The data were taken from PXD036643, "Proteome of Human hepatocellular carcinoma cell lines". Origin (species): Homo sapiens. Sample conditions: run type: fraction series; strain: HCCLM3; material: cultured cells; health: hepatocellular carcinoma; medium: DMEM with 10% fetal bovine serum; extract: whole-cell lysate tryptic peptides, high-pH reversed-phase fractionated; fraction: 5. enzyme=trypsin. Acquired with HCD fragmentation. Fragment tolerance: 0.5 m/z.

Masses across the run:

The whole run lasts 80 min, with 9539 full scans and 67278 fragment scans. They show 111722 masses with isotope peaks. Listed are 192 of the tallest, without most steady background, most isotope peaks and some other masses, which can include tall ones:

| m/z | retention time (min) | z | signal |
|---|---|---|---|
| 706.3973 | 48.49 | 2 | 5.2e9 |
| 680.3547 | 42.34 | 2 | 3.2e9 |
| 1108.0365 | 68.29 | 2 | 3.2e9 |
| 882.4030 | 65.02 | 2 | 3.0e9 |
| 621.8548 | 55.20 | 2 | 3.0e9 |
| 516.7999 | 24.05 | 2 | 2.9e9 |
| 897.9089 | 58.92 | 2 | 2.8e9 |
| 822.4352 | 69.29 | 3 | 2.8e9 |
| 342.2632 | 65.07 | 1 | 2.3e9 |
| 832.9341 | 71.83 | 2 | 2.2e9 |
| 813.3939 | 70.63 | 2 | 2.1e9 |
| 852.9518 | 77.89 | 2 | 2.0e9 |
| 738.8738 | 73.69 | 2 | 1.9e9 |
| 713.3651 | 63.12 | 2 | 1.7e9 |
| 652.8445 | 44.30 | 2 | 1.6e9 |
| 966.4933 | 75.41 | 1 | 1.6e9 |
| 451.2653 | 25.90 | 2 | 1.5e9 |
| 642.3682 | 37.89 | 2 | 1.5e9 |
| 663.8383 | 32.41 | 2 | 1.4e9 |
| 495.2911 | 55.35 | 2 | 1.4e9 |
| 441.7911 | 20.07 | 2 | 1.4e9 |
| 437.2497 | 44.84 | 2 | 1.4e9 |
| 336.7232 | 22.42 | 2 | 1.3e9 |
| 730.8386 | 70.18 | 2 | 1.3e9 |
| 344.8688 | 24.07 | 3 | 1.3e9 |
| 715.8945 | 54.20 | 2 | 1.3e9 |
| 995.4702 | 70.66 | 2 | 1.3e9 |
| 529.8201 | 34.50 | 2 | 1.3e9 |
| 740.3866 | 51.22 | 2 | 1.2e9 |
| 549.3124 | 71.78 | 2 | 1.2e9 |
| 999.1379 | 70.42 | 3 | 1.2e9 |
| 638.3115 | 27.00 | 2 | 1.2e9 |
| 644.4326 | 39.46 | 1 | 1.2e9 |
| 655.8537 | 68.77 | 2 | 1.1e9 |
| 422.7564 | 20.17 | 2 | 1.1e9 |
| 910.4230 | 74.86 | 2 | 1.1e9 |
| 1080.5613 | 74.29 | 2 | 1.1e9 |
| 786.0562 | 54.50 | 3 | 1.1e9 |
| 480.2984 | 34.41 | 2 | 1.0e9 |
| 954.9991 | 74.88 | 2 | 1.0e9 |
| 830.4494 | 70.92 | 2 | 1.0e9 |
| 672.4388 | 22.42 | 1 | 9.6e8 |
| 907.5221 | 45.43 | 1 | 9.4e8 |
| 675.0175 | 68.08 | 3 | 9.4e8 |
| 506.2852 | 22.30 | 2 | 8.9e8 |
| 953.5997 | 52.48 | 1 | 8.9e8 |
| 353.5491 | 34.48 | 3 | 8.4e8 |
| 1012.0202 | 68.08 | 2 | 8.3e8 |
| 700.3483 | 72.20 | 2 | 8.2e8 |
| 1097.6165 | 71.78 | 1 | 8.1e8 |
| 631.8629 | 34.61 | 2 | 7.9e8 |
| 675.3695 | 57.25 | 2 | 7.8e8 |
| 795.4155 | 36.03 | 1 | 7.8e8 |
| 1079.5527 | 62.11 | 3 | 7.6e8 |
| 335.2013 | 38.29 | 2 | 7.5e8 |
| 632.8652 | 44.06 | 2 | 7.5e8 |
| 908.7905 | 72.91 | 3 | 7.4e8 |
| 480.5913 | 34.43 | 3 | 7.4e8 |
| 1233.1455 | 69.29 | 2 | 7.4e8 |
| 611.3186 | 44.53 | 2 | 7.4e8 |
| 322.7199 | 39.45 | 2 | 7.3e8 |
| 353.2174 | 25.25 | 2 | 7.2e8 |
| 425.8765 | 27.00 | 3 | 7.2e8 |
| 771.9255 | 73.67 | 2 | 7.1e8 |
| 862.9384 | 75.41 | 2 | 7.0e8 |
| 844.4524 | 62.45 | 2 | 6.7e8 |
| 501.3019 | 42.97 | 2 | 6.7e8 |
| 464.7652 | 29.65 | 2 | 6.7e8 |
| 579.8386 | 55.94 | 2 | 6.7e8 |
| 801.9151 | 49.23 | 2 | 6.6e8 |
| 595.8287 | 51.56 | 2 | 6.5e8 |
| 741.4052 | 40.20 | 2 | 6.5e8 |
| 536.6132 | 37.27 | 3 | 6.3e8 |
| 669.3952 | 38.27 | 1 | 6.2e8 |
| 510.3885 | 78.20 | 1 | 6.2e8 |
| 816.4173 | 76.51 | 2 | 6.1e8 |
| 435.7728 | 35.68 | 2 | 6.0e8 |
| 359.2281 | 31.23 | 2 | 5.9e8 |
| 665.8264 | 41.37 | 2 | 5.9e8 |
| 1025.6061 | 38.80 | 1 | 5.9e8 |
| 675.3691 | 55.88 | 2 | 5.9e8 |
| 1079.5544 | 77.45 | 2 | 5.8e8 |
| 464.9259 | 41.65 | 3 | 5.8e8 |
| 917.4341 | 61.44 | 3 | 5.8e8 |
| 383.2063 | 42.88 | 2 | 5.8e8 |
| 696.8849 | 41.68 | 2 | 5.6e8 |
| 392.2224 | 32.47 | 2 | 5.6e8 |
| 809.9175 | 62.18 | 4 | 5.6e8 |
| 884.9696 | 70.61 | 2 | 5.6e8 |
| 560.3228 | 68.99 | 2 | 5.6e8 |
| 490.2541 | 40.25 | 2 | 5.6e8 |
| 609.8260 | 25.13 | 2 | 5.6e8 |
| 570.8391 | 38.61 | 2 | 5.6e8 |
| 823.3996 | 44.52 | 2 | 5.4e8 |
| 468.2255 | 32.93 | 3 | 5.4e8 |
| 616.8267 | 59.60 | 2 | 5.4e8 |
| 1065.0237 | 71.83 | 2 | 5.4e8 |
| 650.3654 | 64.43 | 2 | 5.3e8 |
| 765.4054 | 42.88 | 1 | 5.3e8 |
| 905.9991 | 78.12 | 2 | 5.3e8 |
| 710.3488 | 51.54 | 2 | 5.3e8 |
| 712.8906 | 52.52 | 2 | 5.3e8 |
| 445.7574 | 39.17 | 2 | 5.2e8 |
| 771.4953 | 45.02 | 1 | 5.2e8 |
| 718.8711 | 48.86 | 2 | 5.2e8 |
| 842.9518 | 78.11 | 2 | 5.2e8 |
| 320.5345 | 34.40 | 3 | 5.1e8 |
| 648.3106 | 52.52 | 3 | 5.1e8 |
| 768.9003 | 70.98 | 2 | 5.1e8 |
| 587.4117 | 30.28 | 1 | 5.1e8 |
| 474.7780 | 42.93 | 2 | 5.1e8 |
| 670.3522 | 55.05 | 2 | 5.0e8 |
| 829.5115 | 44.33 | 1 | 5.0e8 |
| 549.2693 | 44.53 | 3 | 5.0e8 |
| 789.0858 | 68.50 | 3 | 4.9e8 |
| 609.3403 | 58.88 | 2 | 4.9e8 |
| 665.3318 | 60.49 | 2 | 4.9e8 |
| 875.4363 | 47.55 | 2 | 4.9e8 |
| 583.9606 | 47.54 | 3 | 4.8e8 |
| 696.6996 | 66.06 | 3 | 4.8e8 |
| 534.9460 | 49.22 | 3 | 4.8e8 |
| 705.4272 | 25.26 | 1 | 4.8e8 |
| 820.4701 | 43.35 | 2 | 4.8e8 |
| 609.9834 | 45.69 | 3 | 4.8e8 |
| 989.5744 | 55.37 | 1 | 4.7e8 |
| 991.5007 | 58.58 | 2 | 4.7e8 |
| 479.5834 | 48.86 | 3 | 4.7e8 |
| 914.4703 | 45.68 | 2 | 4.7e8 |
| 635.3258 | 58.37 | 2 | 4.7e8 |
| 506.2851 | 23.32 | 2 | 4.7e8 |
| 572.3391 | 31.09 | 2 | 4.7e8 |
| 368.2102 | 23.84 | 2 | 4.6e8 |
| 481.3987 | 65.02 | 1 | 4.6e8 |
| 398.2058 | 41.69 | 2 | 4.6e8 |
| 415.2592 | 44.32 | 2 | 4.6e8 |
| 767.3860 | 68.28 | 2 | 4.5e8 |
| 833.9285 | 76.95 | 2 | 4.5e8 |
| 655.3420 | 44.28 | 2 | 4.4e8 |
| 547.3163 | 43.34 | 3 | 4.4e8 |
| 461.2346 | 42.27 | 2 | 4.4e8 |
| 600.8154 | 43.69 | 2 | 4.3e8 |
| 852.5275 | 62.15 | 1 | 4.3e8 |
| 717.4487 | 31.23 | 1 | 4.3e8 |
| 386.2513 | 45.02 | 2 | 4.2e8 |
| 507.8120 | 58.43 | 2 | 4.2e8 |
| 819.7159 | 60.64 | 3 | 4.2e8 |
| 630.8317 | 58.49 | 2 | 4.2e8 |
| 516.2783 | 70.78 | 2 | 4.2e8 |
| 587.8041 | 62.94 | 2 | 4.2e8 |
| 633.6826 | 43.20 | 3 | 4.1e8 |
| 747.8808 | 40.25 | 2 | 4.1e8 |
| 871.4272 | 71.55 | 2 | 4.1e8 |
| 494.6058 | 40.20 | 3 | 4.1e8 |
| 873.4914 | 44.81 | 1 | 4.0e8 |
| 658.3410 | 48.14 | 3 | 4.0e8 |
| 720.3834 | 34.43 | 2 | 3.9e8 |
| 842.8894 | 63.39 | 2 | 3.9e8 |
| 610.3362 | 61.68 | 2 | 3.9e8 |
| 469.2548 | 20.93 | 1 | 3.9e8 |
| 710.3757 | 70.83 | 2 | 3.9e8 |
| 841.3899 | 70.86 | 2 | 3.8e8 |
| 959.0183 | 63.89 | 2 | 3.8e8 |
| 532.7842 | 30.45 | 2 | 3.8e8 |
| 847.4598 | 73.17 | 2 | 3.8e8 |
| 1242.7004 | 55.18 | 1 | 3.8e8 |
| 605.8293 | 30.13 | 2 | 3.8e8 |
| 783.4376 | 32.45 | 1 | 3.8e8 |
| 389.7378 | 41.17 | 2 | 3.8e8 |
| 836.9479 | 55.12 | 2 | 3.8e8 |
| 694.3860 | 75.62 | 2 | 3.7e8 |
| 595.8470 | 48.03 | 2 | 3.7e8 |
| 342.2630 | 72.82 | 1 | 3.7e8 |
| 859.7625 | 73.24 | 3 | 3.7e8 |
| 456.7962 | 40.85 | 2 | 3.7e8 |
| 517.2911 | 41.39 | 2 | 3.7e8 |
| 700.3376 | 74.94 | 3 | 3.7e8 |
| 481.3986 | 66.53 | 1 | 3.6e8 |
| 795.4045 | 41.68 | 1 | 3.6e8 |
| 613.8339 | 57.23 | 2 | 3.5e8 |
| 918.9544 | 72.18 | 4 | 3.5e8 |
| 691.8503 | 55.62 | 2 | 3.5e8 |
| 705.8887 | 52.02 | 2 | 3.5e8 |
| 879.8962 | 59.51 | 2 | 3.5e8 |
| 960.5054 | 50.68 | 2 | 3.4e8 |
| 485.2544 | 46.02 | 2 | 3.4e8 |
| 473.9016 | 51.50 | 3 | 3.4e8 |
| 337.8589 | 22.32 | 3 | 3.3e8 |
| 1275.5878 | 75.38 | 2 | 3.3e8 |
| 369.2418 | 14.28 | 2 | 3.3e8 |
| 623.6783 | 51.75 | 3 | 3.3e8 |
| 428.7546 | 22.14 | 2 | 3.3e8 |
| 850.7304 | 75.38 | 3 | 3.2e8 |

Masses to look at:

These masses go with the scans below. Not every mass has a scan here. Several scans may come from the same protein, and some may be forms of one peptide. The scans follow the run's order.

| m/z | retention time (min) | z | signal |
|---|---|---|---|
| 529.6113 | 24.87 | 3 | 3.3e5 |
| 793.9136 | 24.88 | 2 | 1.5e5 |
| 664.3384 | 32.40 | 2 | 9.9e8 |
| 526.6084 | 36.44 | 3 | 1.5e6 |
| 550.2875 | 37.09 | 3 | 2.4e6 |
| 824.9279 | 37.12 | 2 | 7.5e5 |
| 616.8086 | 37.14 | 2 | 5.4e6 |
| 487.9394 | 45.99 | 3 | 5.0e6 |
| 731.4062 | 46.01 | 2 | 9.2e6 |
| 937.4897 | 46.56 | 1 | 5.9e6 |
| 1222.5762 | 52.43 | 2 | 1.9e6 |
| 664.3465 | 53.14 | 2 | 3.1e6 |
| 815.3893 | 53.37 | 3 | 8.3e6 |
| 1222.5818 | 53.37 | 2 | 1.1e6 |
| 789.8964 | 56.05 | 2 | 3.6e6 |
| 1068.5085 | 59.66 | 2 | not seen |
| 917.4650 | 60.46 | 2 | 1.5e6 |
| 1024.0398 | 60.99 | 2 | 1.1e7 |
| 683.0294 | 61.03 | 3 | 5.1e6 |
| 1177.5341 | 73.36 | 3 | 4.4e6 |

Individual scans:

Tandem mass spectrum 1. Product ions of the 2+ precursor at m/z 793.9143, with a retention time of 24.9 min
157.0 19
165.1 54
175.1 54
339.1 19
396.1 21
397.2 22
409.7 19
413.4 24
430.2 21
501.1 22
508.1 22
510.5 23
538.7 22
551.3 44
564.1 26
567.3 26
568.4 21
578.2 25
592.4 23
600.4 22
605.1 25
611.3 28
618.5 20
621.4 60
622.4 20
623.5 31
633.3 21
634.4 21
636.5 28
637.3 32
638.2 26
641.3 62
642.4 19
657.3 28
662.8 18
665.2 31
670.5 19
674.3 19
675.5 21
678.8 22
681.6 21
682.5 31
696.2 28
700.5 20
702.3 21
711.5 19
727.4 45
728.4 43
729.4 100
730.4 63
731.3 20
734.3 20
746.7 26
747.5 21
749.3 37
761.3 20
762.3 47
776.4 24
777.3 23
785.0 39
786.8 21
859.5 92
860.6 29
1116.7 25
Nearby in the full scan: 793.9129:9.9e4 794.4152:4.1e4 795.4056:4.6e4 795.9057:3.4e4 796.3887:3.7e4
Annotation:
| m/z | ion |
|---|---|
| 175.1 | y1 +R |
| 762.3 | y7 |
| 859.5 | y8 +P |
| 430.2 | y8²⁺ |
| 637.3 | y11²⁺ +PC[Carbamidomethyl]R |
| 413.4 | b8²⁺ |
| 1116.7 | b11 +PPP |
| 551.3 | y5-NH3 |
| 785.0 | p-H2O²⁺ |
| 860.6 | y8 iso1 |
ID: GLSGPC[Carbamidomethyl]RPPPPPQAR, probability 99%

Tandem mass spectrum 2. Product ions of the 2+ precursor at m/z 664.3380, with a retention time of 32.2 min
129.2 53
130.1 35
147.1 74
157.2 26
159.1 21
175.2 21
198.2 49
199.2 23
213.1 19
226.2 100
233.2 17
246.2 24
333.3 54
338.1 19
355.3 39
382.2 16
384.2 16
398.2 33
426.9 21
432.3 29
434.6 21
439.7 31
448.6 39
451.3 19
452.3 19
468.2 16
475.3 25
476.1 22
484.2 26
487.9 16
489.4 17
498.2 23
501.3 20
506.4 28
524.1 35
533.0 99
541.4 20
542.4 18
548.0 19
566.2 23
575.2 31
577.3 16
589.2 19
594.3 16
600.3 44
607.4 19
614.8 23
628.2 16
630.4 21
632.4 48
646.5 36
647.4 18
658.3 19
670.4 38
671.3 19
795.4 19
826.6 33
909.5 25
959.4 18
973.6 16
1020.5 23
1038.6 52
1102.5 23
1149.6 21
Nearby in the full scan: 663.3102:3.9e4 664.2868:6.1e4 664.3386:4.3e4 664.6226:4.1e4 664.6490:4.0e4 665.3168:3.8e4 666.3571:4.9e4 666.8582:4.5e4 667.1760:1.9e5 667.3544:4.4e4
Annotation:
| m/z | ion |
|---|---|
| 147.1 | y1 +K |
| 246.2 | y2 +V |
| 333.3 | y3 +S |
| 432.3 | y4 +V |
| 670.4 | y6 +HT |
| 826.6 | y8 +GV |
| 973.6 | y9 +M[Oxidation] |
| 1102.5 | y10 +E |
| 226.2 | b2 +PQ |
| 355.3 | b3 +E |
| 658.3 | b6 +M[Oxidation]GV |
| 795.4 | b7 +H |
| 398.2 | b7²⁺ |
| 129.2 | y1-H2O |
| 338.1 | b3-NH3 |
| 484.2 | b4-H2O |
| 198.2 | a2 |
| 671.3 | y6 iso1 |
ID: PQEM[Oxidation]GVHTVSVK, probability 99%

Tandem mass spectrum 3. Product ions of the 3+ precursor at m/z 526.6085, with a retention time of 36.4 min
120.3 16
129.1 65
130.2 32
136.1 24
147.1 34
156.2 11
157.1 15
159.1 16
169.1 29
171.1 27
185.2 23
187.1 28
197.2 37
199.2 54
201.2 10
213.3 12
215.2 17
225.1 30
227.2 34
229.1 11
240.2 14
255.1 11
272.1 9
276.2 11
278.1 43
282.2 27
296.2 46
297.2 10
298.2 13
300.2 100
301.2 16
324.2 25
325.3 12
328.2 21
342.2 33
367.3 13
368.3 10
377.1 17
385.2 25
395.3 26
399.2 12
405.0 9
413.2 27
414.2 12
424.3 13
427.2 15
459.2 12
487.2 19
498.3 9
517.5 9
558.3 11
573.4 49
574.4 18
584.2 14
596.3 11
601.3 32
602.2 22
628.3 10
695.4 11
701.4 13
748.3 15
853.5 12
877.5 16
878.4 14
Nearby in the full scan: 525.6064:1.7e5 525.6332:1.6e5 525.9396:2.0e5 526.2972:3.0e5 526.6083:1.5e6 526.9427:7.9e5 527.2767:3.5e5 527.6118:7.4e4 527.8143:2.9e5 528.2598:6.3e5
Annotation:
| m/z | ion |
|---|---|
| 147.1 | y1 +K |
| 278.1 | y2 +M |
| 377.1 | y3 +V |
| 573.4 | y5 +PV |
| 701.4 | y6 +K |
| 225.1 | b2 +HS |
| 324.2 | b3 +V |
| 487.2 | b4 +Y |
| 748.3 | b6 +NF |
| 129.1 | y1-H2O |
| 584.2 | b5-NH3 |
| 197.2 | a2 |
| 296.2 | a3 |
| 459.2 | y4-NH3 or a4 |
| 601.3 | b5 or b10²⁺ |
| 136.1 | Imm-Y |
| 574.4 | y5 iso1 |
ID: HSVYNFEKPVVMK, probability 99%

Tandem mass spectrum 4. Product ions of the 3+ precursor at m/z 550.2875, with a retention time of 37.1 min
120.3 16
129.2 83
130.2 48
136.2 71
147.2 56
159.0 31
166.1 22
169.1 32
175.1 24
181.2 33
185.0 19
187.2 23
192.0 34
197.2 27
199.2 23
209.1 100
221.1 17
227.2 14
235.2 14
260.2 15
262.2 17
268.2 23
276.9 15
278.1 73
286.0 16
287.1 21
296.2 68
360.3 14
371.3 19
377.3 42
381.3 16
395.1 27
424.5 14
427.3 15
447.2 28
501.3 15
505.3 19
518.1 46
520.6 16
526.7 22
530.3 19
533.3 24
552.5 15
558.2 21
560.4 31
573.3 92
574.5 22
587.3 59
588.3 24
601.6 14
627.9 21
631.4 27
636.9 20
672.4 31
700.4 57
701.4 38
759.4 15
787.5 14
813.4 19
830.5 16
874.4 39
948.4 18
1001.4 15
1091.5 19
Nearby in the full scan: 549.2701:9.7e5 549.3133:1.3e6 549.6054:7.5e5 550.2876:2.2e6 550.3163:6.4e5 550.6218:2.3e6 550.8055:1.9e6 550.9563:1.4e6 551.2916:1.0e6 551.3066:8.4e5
Against scan 3, this peptide measures about 71.04 Da heavier. The peaks in common include that scan's y1, y2, y3, y5 and y6. Moved by the same mass: scan 3's b2 to 296.2 (b3 here), b3 to 395.1 (b4 here), b4 to 558.2 (b5 here).
Annotation:
| m/z | ion |
|---|---|
| 147.2 | y1 +K |
| 278.1 | y2 +M |
| 377.3 | y3 +V |
| 573.3 | y5 +PV |
| 701.4 | y6 +K |
| 830.5 | y7 +E |
| 1091.5 | y9 +NF |
| 209.1 | b2 +AH |
| 296.2 | b3 +S |
| 395.1 | b4 +V |
| 558.2 | b5 +Y |
| 672.4 | b6 +N |
| 948.4 | b8 +FE |
| 587.3 | b10²⁺ +KP |
| 636.9 | b11²⁺ +V |
| 129.2 | y1-H2O |
| 260.2 | y2-H2O |
| 181.2 | a2 |
| 268.2 | a3 |
| 627.9 | y10²⁺ or b11-H2O²⁺ |
| 136.2 | Imm-Y |
| 574.5 | y5 iso1 |
ID: AHSVYNFEKPVVMK, probability 99%

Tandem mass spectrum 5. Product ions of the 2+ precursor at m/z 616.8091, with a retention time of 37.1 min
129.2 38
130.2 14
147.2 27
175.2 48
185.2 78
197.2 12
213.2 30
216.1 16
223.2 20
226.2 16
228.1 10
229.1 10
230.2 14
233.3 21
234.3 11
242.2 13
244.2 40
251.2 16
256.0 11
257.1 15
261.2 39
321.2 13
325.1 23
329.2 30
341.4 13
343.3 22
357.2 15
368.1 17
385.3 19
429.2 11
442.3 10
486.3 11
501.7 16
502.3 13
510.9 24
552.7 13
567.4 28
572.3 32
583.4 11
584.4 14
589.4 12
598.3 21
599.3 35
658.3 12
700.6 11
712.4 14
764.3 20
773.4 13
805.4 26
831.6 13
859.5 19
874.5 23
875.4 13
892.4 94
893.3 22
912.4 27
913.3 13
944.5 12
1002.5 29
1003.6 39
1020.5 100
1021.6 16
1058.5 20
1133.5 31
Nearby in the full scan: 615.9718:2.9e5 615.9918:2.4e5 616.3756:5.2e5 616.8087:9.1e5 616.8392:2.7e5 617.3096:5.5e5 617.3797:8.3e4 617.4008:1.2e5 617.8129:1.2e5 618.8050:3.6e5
Annotation:
| m/z | ion |
|---|---|
| 147.2 | y1 +K |
| 321.2 | y3 +SS |
| 658.3 | y6 +TVD[Cation:Na] |
| 805.4 | y7 +F |
| 892.4 | y8 +S |
| 1020.5 | y9 +Q |
| 510.9 | y9²⁺ |
| 1133.5 | y10 +L |
| 567.4 | y10²⁺ |
| 213.2 | b2 +VL |
| 912.4 | b8 |
| 129.2 | y1-H2O |
| 216.1 | y2-H2O |
| 185.2 | a2 |
| 1058.5 | a10 |
| 893.3 | y8 iso1 |
| 913.3 | b8 iso1 |
| 1021.6 | y9 iso1 |
ID: VLQSFTVDSSK and a sodium ion in place of a proton (+21.982 Da), position not fixed by the fragments, probability 90%

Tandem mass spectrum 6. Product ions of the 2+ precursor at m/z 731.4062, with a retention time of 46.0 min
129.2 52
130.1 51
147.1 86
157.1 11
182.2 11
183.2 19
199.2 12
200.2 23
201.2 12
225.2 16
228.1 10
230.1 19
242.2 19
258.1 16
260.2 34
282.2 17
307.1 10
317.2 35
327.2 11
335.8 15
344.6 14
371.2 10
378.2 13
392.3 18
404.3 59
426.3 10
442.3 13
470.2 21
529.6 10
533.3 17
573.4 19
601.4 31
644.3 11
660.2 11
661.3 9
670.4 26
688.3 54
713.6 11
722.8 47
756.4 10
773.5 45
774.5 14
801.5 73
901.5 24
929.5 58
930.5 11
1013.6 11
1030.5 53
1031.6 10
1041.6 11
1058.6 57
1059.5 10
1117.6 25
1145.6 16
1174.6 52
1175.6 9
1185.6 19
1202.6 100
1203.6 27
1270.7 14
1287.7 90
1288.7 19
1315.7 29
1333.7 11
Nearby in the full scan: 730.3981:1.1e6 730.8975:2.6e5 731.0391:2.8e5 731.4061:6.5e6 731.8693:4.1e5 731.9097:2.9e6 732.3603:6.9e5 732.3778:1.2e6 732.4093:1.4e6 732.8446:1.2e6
Annotation:
| m/z | ion |
|---|---|
| 147.1 | y1 +K |
| 260.2 | y2 +L |
| 317.2 | y3 +G |
| 404.3 | y4 +S |
| 533.3 | y5 +E |
| 661.3 | y6 +Q |
| 371.2 | b3 +RLT |
| 470.2 | b4 +V |
| 601.4 | b5 +M |
| 688.3 | b6 +S |
| 801.5 | b7 +L |
| 929.5 | b8 +Q |
| 1058.6 | b9 +E |
| 1145.6 | b10 +S |
| 1202.6 | b11 +G |
| 1315.7 | b12 +L |
| 644.3 | y6-NH3 |
| 756.4 | y7-H2O |
| 670.4 | b6-H2O |
| 1041.6 | b9-NH3 |
| 1185.6 | b11-NH3 |
| 129.2 | a1 |
| 442.3 | a4 |
| 573.4 | a5 |
| 901.5 | a8 |
| 1117.6 | a10 |
| 242.2 | a2 or y2-H2O |
| 722.8 | p-H2O²⁺ |
| 930.5 | b8 iso1 |
| 1059.5 | b9 iso1 |
| 1203.6 | b11 iso1 |
ID: RLTVMSLQESGLK, probability 99%

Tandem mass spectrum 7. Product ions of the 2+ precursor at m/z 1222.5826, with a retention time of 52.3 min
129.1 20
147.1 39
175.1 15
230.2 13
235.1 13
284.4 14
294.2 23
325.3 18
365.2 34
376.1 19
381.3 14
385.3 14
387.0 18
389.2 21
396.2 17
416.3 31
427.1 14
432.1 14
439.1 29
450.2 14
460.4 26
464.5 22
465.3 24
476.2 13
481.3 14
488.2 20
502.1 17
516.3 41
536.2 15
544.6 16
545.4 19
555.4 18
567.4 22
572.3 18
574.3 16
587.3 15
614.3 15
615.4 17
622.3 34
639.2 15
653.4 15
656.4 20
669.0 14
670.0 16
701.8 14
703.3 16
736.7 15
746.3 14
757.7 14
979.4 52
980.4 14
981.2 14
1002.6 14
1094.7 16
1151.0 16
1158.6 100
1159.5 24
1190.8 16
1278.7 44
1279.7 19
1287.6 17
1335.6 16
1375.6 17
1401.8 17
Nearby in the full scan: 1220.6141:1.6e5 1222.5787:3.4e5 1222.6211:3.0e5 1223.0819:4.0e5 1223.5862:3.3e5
Annotation:
| m/z | ion |
|---|---|
| 147.1 | y1 +K |
| 365.2 | y3 +SM |
| 464.5 | y4 +V |
| 979.4 | y8 |
| 1278.7 | y11 +PTT |
| 1335.6 | y12 +G |
| 1158.6 | y21²⁺ |
| 129.1 | b2 +AG |
| 703.3 | b7 |
| 460.4 | b5-NH3 |
| 572.3 | b6-H2O |
| 980.4 | y8 iso1 |
| 1279.7 | y11 iso1 |
ID: AGSNM[Oxidation]LLIGVHGPTTPC[Carbamidomethyl]EEVSMK, probability 90%

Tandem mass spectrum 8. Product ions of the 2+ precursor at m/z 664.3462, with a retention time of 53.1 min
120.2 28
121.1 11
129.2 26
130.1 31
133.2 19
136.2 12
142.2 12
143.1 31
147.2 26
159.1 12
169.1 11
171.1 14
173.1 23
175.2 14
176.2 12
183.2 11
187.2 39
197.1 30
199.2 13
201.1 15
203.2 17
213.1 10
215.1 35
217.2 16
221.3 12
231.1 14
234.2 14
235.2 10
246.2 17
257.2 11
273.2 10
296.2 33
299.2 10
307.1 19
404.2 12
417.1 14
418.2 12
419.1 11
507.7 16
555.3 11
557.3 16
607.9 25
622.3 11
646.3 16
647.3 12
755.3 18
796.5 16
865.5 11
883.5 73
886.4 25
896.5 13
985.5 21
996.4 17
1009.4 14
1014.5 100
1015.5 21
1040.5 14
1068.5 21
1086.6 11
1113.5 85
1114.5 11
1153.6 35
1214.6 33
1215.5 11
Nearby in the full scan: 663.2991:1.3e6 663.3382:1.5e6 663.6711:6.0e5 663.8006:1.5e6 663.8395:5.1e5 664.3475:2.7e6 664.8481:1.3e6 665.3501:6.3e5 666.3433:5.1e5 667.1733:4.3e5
Against scan 6, the neutral mass is about 134.12 Da lighter. The peaks in common include that scan's y1 and y4. Moved by the same mass: scan 6's b11 to 1068.5 (b10 here).
Annotation:
| m/z | ion |
|---|---|
| 147.2 | y1 +K |
| 404.2 | y4 +SGL |
| 555.3 | y5 +E[Cation:Na] |
| 796.5 | y7 +LQ |
| 883.5 | y8 +S |
| 1014.5 | y9 +M |
| 1113.5 | y10 +V |
| 557.3 | y10²⁺ |
| 1214.6 | y11 +T |
| 607.9 | y11²⁺ |
| 215.1 | b2 +LT |
| 1068.5 | b10 |
| 129.2 | y1-H2O |
| 299.2 | y3-H2O |
| 865.5 | y8-H2O |
| 996.4 | y9-H2O |
| 197.1 | b2-H2O |
| 296.2 | b3-H2O |
| 755.3 | b7-H2O |
| 187.2 | a2 |
| 896.5 | a8 |
| 1040.5 | a10 |
| 1015.5 | y9 iso1 |
| 1114.5 | y10 iso1 |
| 1215.5 | y11 iso1 |
ID: LTVMSLQESGLK with a sodium ion in place of a proton (+21.982 Da) (unlocalised), probability 90%

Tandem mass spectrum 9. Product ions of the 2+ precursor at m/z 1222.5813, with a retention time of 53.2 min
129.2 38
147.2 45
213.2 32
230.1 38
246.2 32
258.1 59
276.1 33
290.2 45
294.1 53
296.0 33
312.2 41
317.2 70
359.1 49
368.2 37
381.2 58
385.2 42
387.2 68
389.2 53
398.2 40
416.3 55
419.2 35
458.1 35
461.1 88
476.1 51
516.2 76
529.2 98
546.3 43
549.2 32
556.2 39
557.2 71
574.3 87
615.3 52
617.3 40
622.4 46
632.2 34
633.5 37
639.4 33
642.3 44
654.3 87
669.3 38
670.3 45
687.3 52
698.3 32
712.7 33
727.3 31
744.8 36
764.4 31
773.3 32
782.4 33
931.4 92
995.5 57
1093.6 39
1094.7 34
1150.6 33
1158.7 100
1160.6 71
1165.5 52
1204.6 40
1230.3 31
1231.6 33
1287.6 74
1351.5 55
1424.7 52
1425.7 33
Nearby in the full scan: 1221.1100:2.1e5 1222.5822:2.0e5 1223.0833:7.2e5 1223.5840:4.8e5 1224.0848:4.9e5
Annotation:
| m/z | ion |
|---|---|
| 147.2 | y1 +K |
| 294.1 | y2 +M[Oxidation] |
| 381.2 | y3 +S |
| 995.5 | y8 |
| 1351.5 | y12 |
| 744.8 | y13²⁺ +H |
| 1158.7 | y21²⁺ |
| 461.1 | b5 |
| 574.3 | b6 +L |
| 687.3 | b7 +L |
| 1093.6 | b11 |
| 1150.6 | b12 +G |
| 556.2 | b6-H2O |
| 557.2 | b6-NH3 |
| 669.3 | b7-H2O |
| 670.3 | b7-NH3 |
ID: AGSNMLLIGVHGPTTPC[Carbamidomethyl]EEVSM[Oxidation]K, probability 99%

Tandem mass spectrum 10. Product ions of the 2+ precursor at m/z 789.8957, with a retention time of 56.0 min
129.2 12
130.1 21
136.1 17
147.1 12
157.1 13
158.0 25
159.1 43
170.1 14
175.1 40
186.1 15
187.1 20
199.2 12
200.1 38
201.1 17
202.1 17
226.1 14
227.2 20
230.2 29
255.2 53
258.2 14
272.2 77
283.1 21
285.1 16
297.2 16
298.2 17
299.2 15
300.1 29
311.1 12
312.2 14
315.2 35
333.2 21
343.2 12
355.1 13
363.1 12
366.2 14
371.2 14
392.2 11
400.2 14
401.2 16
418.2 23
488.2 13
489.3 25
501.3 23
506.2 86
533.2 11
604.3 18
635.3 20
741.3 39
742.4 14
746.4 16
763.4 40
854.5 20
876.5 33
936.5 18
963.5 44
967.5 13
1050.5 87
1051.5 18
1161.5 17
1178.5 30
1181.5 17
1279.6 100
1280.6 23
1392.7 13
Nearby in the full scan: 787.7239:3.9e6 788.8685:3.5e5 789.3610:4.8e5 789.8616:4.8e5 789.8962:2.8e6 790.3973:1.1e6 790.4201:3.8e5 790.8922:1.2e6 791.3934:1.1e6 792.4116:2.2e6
Annotation:
| m/z | ion |
|---|---|
| 175.1 | y1 +R |
| 506.2 | y4 +PSF |
| 635.3 | y5 +E |
| 763.4 | y6 +Q |
| 876.5 | y7 +I |
| 963.5 | y8 +S |
| 1050.5 | y9 +S |
| 1178.5 | y10 +Q |
| 1279.6 | y11 +T |
| 1392.7 | y12 +L |
| 300.1 | b2 +WL |
| 401.2 | b3 +T |
| 157.1 | y1-H2O |
| 158.0 | y1-NH3 |
| 392.2 | y3-NH3 |
| 489.3 | y4-NH3 |
| 746.4 | y6-NH3 |
| 272.2 | a2 |
| 501.3 | a4 |
| 1051.5 | y9 iso1 |
| 1280.6 | y11 iso1 |
ID: WLTQSSIQEPSFR, probability 99%

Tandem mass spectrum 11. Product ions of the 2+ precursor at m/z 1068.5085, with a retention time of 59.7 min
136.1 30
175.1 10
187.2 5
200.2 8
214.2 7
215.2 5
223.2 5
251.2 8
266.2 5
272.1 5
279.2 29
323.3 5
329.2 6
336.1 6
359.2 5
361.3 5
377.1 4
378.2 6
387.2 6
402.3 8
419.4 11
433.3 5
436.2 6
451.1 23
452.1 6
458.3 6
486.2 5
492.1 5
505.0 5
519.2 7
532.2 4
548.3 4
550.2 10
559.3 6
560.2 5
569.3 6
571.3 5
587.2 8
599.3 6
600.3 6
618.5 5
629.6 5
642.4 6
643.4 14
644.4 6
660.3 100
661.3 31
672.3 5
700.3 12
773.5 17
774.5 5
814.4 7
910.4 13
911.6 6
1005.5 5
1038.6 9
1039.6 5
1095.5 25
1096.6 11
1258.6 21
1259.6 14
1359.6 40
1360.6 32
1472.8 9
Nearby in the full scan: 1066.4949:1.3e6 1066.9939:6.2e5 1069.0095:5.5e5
Annotation:
| m/z | ion |
|---|---|
| 175.1 | y1 +R |
| 419.4 | y3 +PF |
| 660.3 | y6 +PGS |
| 773.5 | y7 +I |
| 910.4 | y8 +H |
| 1038.6 | y10 +GA |
| 1095.5 | y11 +G |
| 548.3 | y11²⁺ |
| 1258.6 | y12 +Y |
| 1359.6 | y13 +T |
| 1472.8 | y14 +I |
| 336.1 | b3 +GDY |
| 451.1 | b4 +D |
| 550.2 | b5 +V |
| 402.3 | y3-NH3 |
| 642.4 | y6-H2O |
| 643.4 | y6-NH3 |
| 532.2 | b5-H2O |
| 136.1 | Imm-Y |
| 452.1 | b4 iso1 |
| 644.4 | y6-NH3 iso1 |
| 661.3 | y6 iso1 |
| 774.5 | y7 iso1 |
| 911.6 | y8 iso1 |
| 1039.6 | y10 iso1 |
| 1096.6 | y11 iso1 |
| 1259.6 | y12 iso1 |
| 1360.6 | y13 iso1 |
ID: GDYDVNITYGGAHIPGSPFR, probability 99%

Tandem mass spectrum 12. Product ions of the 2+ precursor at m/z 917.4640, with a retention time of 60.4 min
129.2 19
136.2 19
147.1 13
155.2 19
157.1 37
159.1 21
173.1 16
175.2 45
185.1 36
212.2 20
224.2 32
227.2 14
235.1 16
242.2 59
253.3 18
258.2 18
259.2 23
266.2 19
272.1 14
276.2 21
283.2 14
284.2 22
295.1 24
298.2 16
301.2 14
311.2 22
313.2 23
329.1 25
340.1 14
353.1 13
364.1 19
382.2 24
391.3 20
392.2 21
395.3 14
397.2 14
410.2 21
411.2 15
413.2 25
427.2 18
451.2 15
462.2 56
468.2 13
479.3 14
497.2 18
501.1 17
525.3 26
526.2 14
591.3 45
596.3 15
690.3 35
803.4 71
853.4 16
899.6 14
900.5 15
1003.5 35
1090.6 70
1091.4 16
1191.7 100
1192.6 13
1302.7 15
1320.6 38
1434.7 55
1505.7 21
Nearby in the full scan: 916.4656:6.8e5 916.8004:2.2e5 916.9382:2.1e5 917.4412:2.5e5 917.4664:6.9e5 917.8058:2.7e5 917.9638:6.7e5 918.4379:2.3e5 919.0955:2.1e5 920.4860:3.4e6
Annotation:
| m/z | ion |
|---|---|
| 175.2 | y1 +R |
| 276.2 | y2 +T |
| 462.2 | y4 +SV |
| 591.3 | y5 +E |
| 690.3 | y6 +V |
| 803.4 | y7 +L |
| 1003.5 | y9 +SI |
| 1090.6 | y10 +S |
| 1191.7 | y11 +T |
| 596.3 | y11²⁺ |
| 1320.6 | y12 +E |
| 1434.7 | y13 +N |
| 1505.7 | y14 +A |
| 185.1 | b2 +SP |
| 242.2 | b3 +G |
| 329.1 | b4 +S |
| 258.2 | y2-H2O |
| 899.6 | y8-NH3 |
| 224.2 | b3-H2O |
| 311.2 | b4-H2O |
| 382.2 | b5-H2O |
| 497.2 | b6-NH3 |
| 157.1 | a2 |
| 301.2 | a4 |
| 1091.4 | y10 iso1 |
| 1192.6 | y11 iso1 |
ID: SPGSANETSSILVESVTR, probability 99%

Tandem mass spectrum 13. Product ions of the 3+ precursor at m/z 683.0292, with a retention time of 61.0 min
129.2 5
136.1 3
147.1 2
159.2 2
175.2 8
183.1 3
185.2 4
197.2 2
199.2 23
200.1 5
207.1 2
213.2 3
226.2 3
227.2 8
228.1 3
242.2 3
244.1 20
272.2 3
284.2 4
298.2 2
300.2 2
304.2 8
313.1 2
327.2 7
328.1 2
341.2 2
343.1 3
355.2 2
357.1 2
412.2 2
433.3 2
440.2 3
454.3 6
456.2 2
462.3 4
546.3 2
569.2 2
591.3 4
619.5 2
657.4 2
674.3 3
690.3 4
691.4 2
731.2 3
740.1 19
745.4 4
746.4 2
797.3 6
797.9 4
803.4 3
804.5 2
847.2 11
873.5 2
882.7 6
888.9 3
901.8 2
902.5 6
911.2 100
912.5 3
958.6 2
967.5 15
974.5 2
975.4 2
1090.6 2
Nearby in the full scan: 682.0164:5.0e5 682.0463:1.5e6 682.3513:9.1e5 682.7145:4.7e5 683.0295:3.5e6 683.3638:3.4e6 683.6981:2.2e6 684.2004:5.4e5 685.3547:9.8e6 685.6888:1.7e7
Annotation: none
ID: unknown

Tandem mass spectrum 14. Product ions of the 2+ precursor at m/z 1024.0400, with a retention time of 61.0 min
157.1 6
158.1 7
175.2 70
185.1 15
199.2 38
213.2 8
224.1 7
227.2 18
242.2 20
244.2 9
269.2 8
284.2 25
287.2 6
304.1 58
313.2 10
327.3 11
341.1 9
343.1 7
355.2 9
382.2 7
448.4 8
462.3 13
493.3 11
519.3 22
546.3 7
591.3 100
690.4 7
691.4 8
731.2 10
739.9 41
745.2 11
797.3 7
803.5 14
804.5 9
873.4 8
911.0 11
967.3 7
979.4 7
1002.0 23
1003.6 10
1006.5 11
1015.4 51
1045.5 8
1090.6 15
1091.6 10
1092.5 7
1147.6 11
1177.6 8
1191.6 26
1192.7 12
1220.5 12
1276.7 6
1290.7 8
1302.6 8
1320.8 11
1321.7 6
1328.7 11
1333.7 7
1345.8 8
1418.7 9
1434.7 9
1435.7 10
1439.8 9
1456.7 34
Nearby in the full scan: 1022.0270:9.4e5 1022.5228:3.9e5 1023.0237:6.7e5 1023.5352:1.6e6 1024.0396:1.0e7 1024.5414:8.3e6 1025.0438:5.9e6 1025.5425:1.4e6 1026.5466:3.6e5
Annotation:
| m/z | ion |
|---|---|
| 175.2 | y1 +R |
| 304.1 | y2 +E |
| 546.3 | y4 +LE |
| 745.2 | y6 +AQ |
| 873.4 | y7 +Q |
| 1328.7 | y11 |
| 1456.7 | y12 +Q |
| 797.3 | y13²⁺ +D[Cation:Na] |
| 911.0 | y16²⁺ +GAV |
| 227.2 | b2 +II |
| 284.2 | b3 +G |
| 355.2 | b4 +A |
| 591.3 | b6 +VD[Cation:Na] |
| 1302.6 | b12 |
| 157.1 | y1-H2O |
| 158.1 | y1-NH3 |
| 287.2 | y2-NH3 |
| 1439.8 | y12-NH3 |
| 199.2 | a2 |
| 327.3 | a4 |
| 691.4 | a7 |
| 1045.5 | a10 |
| 1345.8 | a13 |
| 1015.4 | p-H2O²⁺ |
ID: IIGAVDQIQLTQAQLEER plus a sodium ion in place of a proton (+21.982 Da), site not determined, probability 90%

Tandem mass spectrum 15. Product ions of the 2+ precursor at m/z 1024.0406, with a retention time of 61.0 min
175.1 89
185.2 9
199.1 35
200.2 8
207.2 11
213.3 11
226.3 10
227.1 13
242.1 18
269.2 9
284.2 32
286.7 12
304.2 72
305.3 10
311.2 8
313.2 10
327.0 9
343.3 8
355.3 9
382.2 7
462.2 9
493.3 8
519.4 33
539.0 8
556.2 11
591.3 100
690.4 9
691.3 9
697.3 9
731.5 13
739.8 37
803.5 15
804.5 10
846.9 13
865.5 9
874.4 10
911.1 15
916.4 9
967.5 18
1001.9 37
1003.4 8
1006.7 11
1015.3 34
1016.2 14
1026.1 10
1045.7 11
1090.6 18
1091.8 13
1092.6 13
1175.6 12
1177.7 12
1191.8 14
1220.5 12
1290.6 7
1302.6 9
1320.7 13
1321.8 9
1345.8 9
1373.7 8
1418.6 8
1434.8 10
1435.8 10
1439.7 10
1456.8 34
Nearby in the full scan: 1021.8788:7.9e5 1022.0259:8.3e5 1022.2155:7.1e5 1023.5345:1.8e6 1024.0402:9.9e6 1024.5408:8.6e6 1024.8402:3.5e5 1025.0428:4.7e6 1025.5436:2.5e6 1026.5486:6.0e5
The same precursor as scan 14 and at about the same time. Shared peaks include scan 14's b3, b4, b6, b12, y1, y2, y12 and y16²⁺.
Annotation:
| m/z | ion |
|---|---|
| 175.1 | y1 +R |
| 304.2 | y2 +E |
| 1456.8 | y12 |
| 846.9 | y14²⁺ +VD[Cation:Na] |
| 911.1 | y16²⁺ +GA |
| 967.5 | y17²⁺ +I |
| 227.1 | b2 +II |
| 284.2 | b3 +G |
| 355.3 | b4 +A |
| 591.3 | b6 +VD[Cation:Na] |
| 1302.6 | b12 |
| 1373.7 | b13 +A |
| 1439.7 | y12-NH3 |
| 199.1 | a2 |
| 691.3 | a7 |
| 1345.8 | a13 |
| 1015.3 | p-H2O²⁺ |
ID: IIGAVDQIQLTQAQLEER and a sodium ion in place of a proton (+21.982 Da), position not fixed by the fragments, probability 70%

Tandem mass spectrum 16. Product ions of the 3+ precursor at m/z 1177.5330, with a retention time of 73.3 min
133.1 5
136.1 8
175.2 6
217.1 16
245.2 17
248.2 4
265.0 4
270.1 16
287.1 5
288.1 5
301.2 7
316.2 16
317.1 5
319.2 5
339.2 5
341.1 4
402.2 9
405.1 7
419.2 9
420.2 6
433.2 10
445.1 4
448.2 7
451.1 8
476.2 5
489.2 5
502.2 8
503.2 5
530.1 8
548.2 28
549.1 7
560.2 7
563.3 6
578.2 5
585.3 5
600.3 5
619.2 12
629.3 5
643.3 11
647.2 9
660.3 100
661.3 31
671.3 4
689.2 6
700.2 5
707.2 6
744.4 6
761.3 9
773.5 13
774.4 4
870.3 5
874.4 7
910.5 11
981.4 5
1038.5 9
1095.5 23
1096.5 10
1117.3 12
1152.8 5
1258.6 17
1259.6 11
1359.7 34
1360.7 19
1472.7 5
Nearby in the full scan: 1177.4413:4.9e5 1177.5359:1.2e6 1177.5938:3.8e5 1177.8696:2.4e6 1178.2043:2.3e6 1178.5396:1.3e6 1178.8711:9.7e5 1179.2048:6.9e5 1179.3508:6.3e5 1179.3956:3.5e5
Relative to scan 11, this peptide measures about 1394.57 Da heavier. Shared peaks include scan 11's y7, y8, y10, y11, y11²⁺, y12, y13 and y14.
Annotation:
| m/z | ion |
|---|---|
| 175.2 | y1 +R |
| 419.2 | y3 +PF |
| 563.3 | y5 +GS |
| 660.3 | y6 +P |
| 773.5 | y7 +I |
| 910.5 | y8 +H |
| 981.4 | y9 +A |
| 1038.5 | y10 +G |
| 1095.5 | y11 +G |
| 548.2 | y11²⁺ |
| 1258.6 | y12 +Y |
| 1359.7 | y13 +T |
| 1472.7 | y14 +I |
| 1117.3 | y21²⁺ |
| 1152.8 | y22²⁺ +A |
| 578.2 | b6 |
| 707.2 | b7 +E |
| 870.3 | b8 +Y |
| 643.3 | y6-NH3 |
| 560.2 | b6-H2O |
| 689.2 | b7-H2O |
| 402.2 | y3-NH3 or b4-H2O |
| 136.1 | Imm-Y |
| 661.3 | y6 iso1 |
| 774.4 | y7 iso1 |
| 1096.5 | y11 iso1 |
| 1259.6 | y12 iso1 |
| 1360.7 | y13 iso1 |
ID: DGSC[Carbamidomethyl]SAEYIPFAPGDYDVNITYGGAHIPGSPFR, probability 99%

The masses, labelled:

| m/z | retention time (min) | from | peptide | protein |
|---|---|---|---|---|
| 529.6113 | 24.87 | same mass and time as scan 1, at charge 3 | GLSGPC[Carbamidomethyl]RPPPPPQAR | STK17A |
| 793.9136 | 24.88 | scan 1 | GLSGPC[Carbamidomethyl]RPPPPPQAR | STK17A |
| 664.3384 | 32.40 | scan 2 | PQEM[Oxidation]GVHTVSVK | FLNB |
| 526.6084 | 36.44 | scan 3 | HSVYNFEKPVVMK | ORC4 |
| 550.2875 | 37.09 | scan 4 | AHSVYNFEKPVVMK | ORC4 |
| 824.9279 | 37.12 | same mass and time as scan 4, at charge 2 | AHSVYNFEKPVVMK | ORC4 |
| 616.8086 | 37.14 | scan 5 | VLQSFTVDSSK, carrying a sodium ion in place of a proton (+21.982 Da) at an undetermined site | FLNB |
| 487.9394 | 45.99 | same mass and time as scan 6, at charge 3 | RLTVMSLQESGLK | FLNB |
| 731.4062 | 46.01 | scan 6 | RLTVMSLQESGLK | FLNB |
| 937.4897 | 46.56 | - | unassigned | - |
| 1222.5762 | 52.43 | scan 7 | AGSNM[Oxidation]LLIGVHGPTTPC[Carbamidomethyl]EEVSMK | FLNB |
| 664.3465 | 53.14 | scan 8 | LTVMSLQESGLK and a sodium ion in place of a proton (+21.982 Da), position not fixed by the fragments | FLNB |
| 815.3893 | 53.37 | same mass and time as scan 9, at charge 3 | AGSNMLLIGVHGPTTPC[Carbamidomethyl]EEVSM[Oxidation]K | FLNB |
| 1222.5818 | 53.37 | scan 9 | AGSNMLLIGVHGPTTPC[Carbamidomethyl]EEVSM[Oxidation]K | FLNB |
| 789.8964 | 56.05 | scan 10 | WLTQSSIQEPSFR | STK17A |
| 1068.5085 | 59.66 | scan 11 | GDYDVNITYGGAHIPGSPFR | FLNB |
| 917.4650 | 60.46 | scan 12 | SPGSANETSSILVESVTR | FLNB |
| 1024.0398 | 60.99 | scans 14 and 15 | IIGAVDQIQLTQAQLEER + a sodium ion in place of a proton (+21.982 Da) (site open) | CAVIN1 |
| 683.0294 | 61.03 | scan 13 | unassigned | - |
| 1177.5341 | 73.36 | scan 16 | DGSC[Carbamidomethyl]SAEYIPFAPGDYDVNITYGGAHIPGSPFR | FLNB |

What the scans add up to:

- Scans 1 and 10: 2 peptides of Serine/threonine-protein kinase 17A (STK17A, Q9UEE5). These scans cover residues 26-40 and 320-332 of its 414 residues.
- Scans 2, 5, 6, 7, 8, 9, 11, 12 and 16: 8 peptides of Filamin-B (FLNB, O75369). These scans cover residues 1380-1412, 1439-1449, 2159-2170, 2289-2301, 2478-2495 and 2540-2562 of its 2602 residues.
- Scans 3 and 4: 2 peptides of Origin recognition complex subunit 4 (ORC4, O43929). These scans cover residues 361-374 of its 436 residues.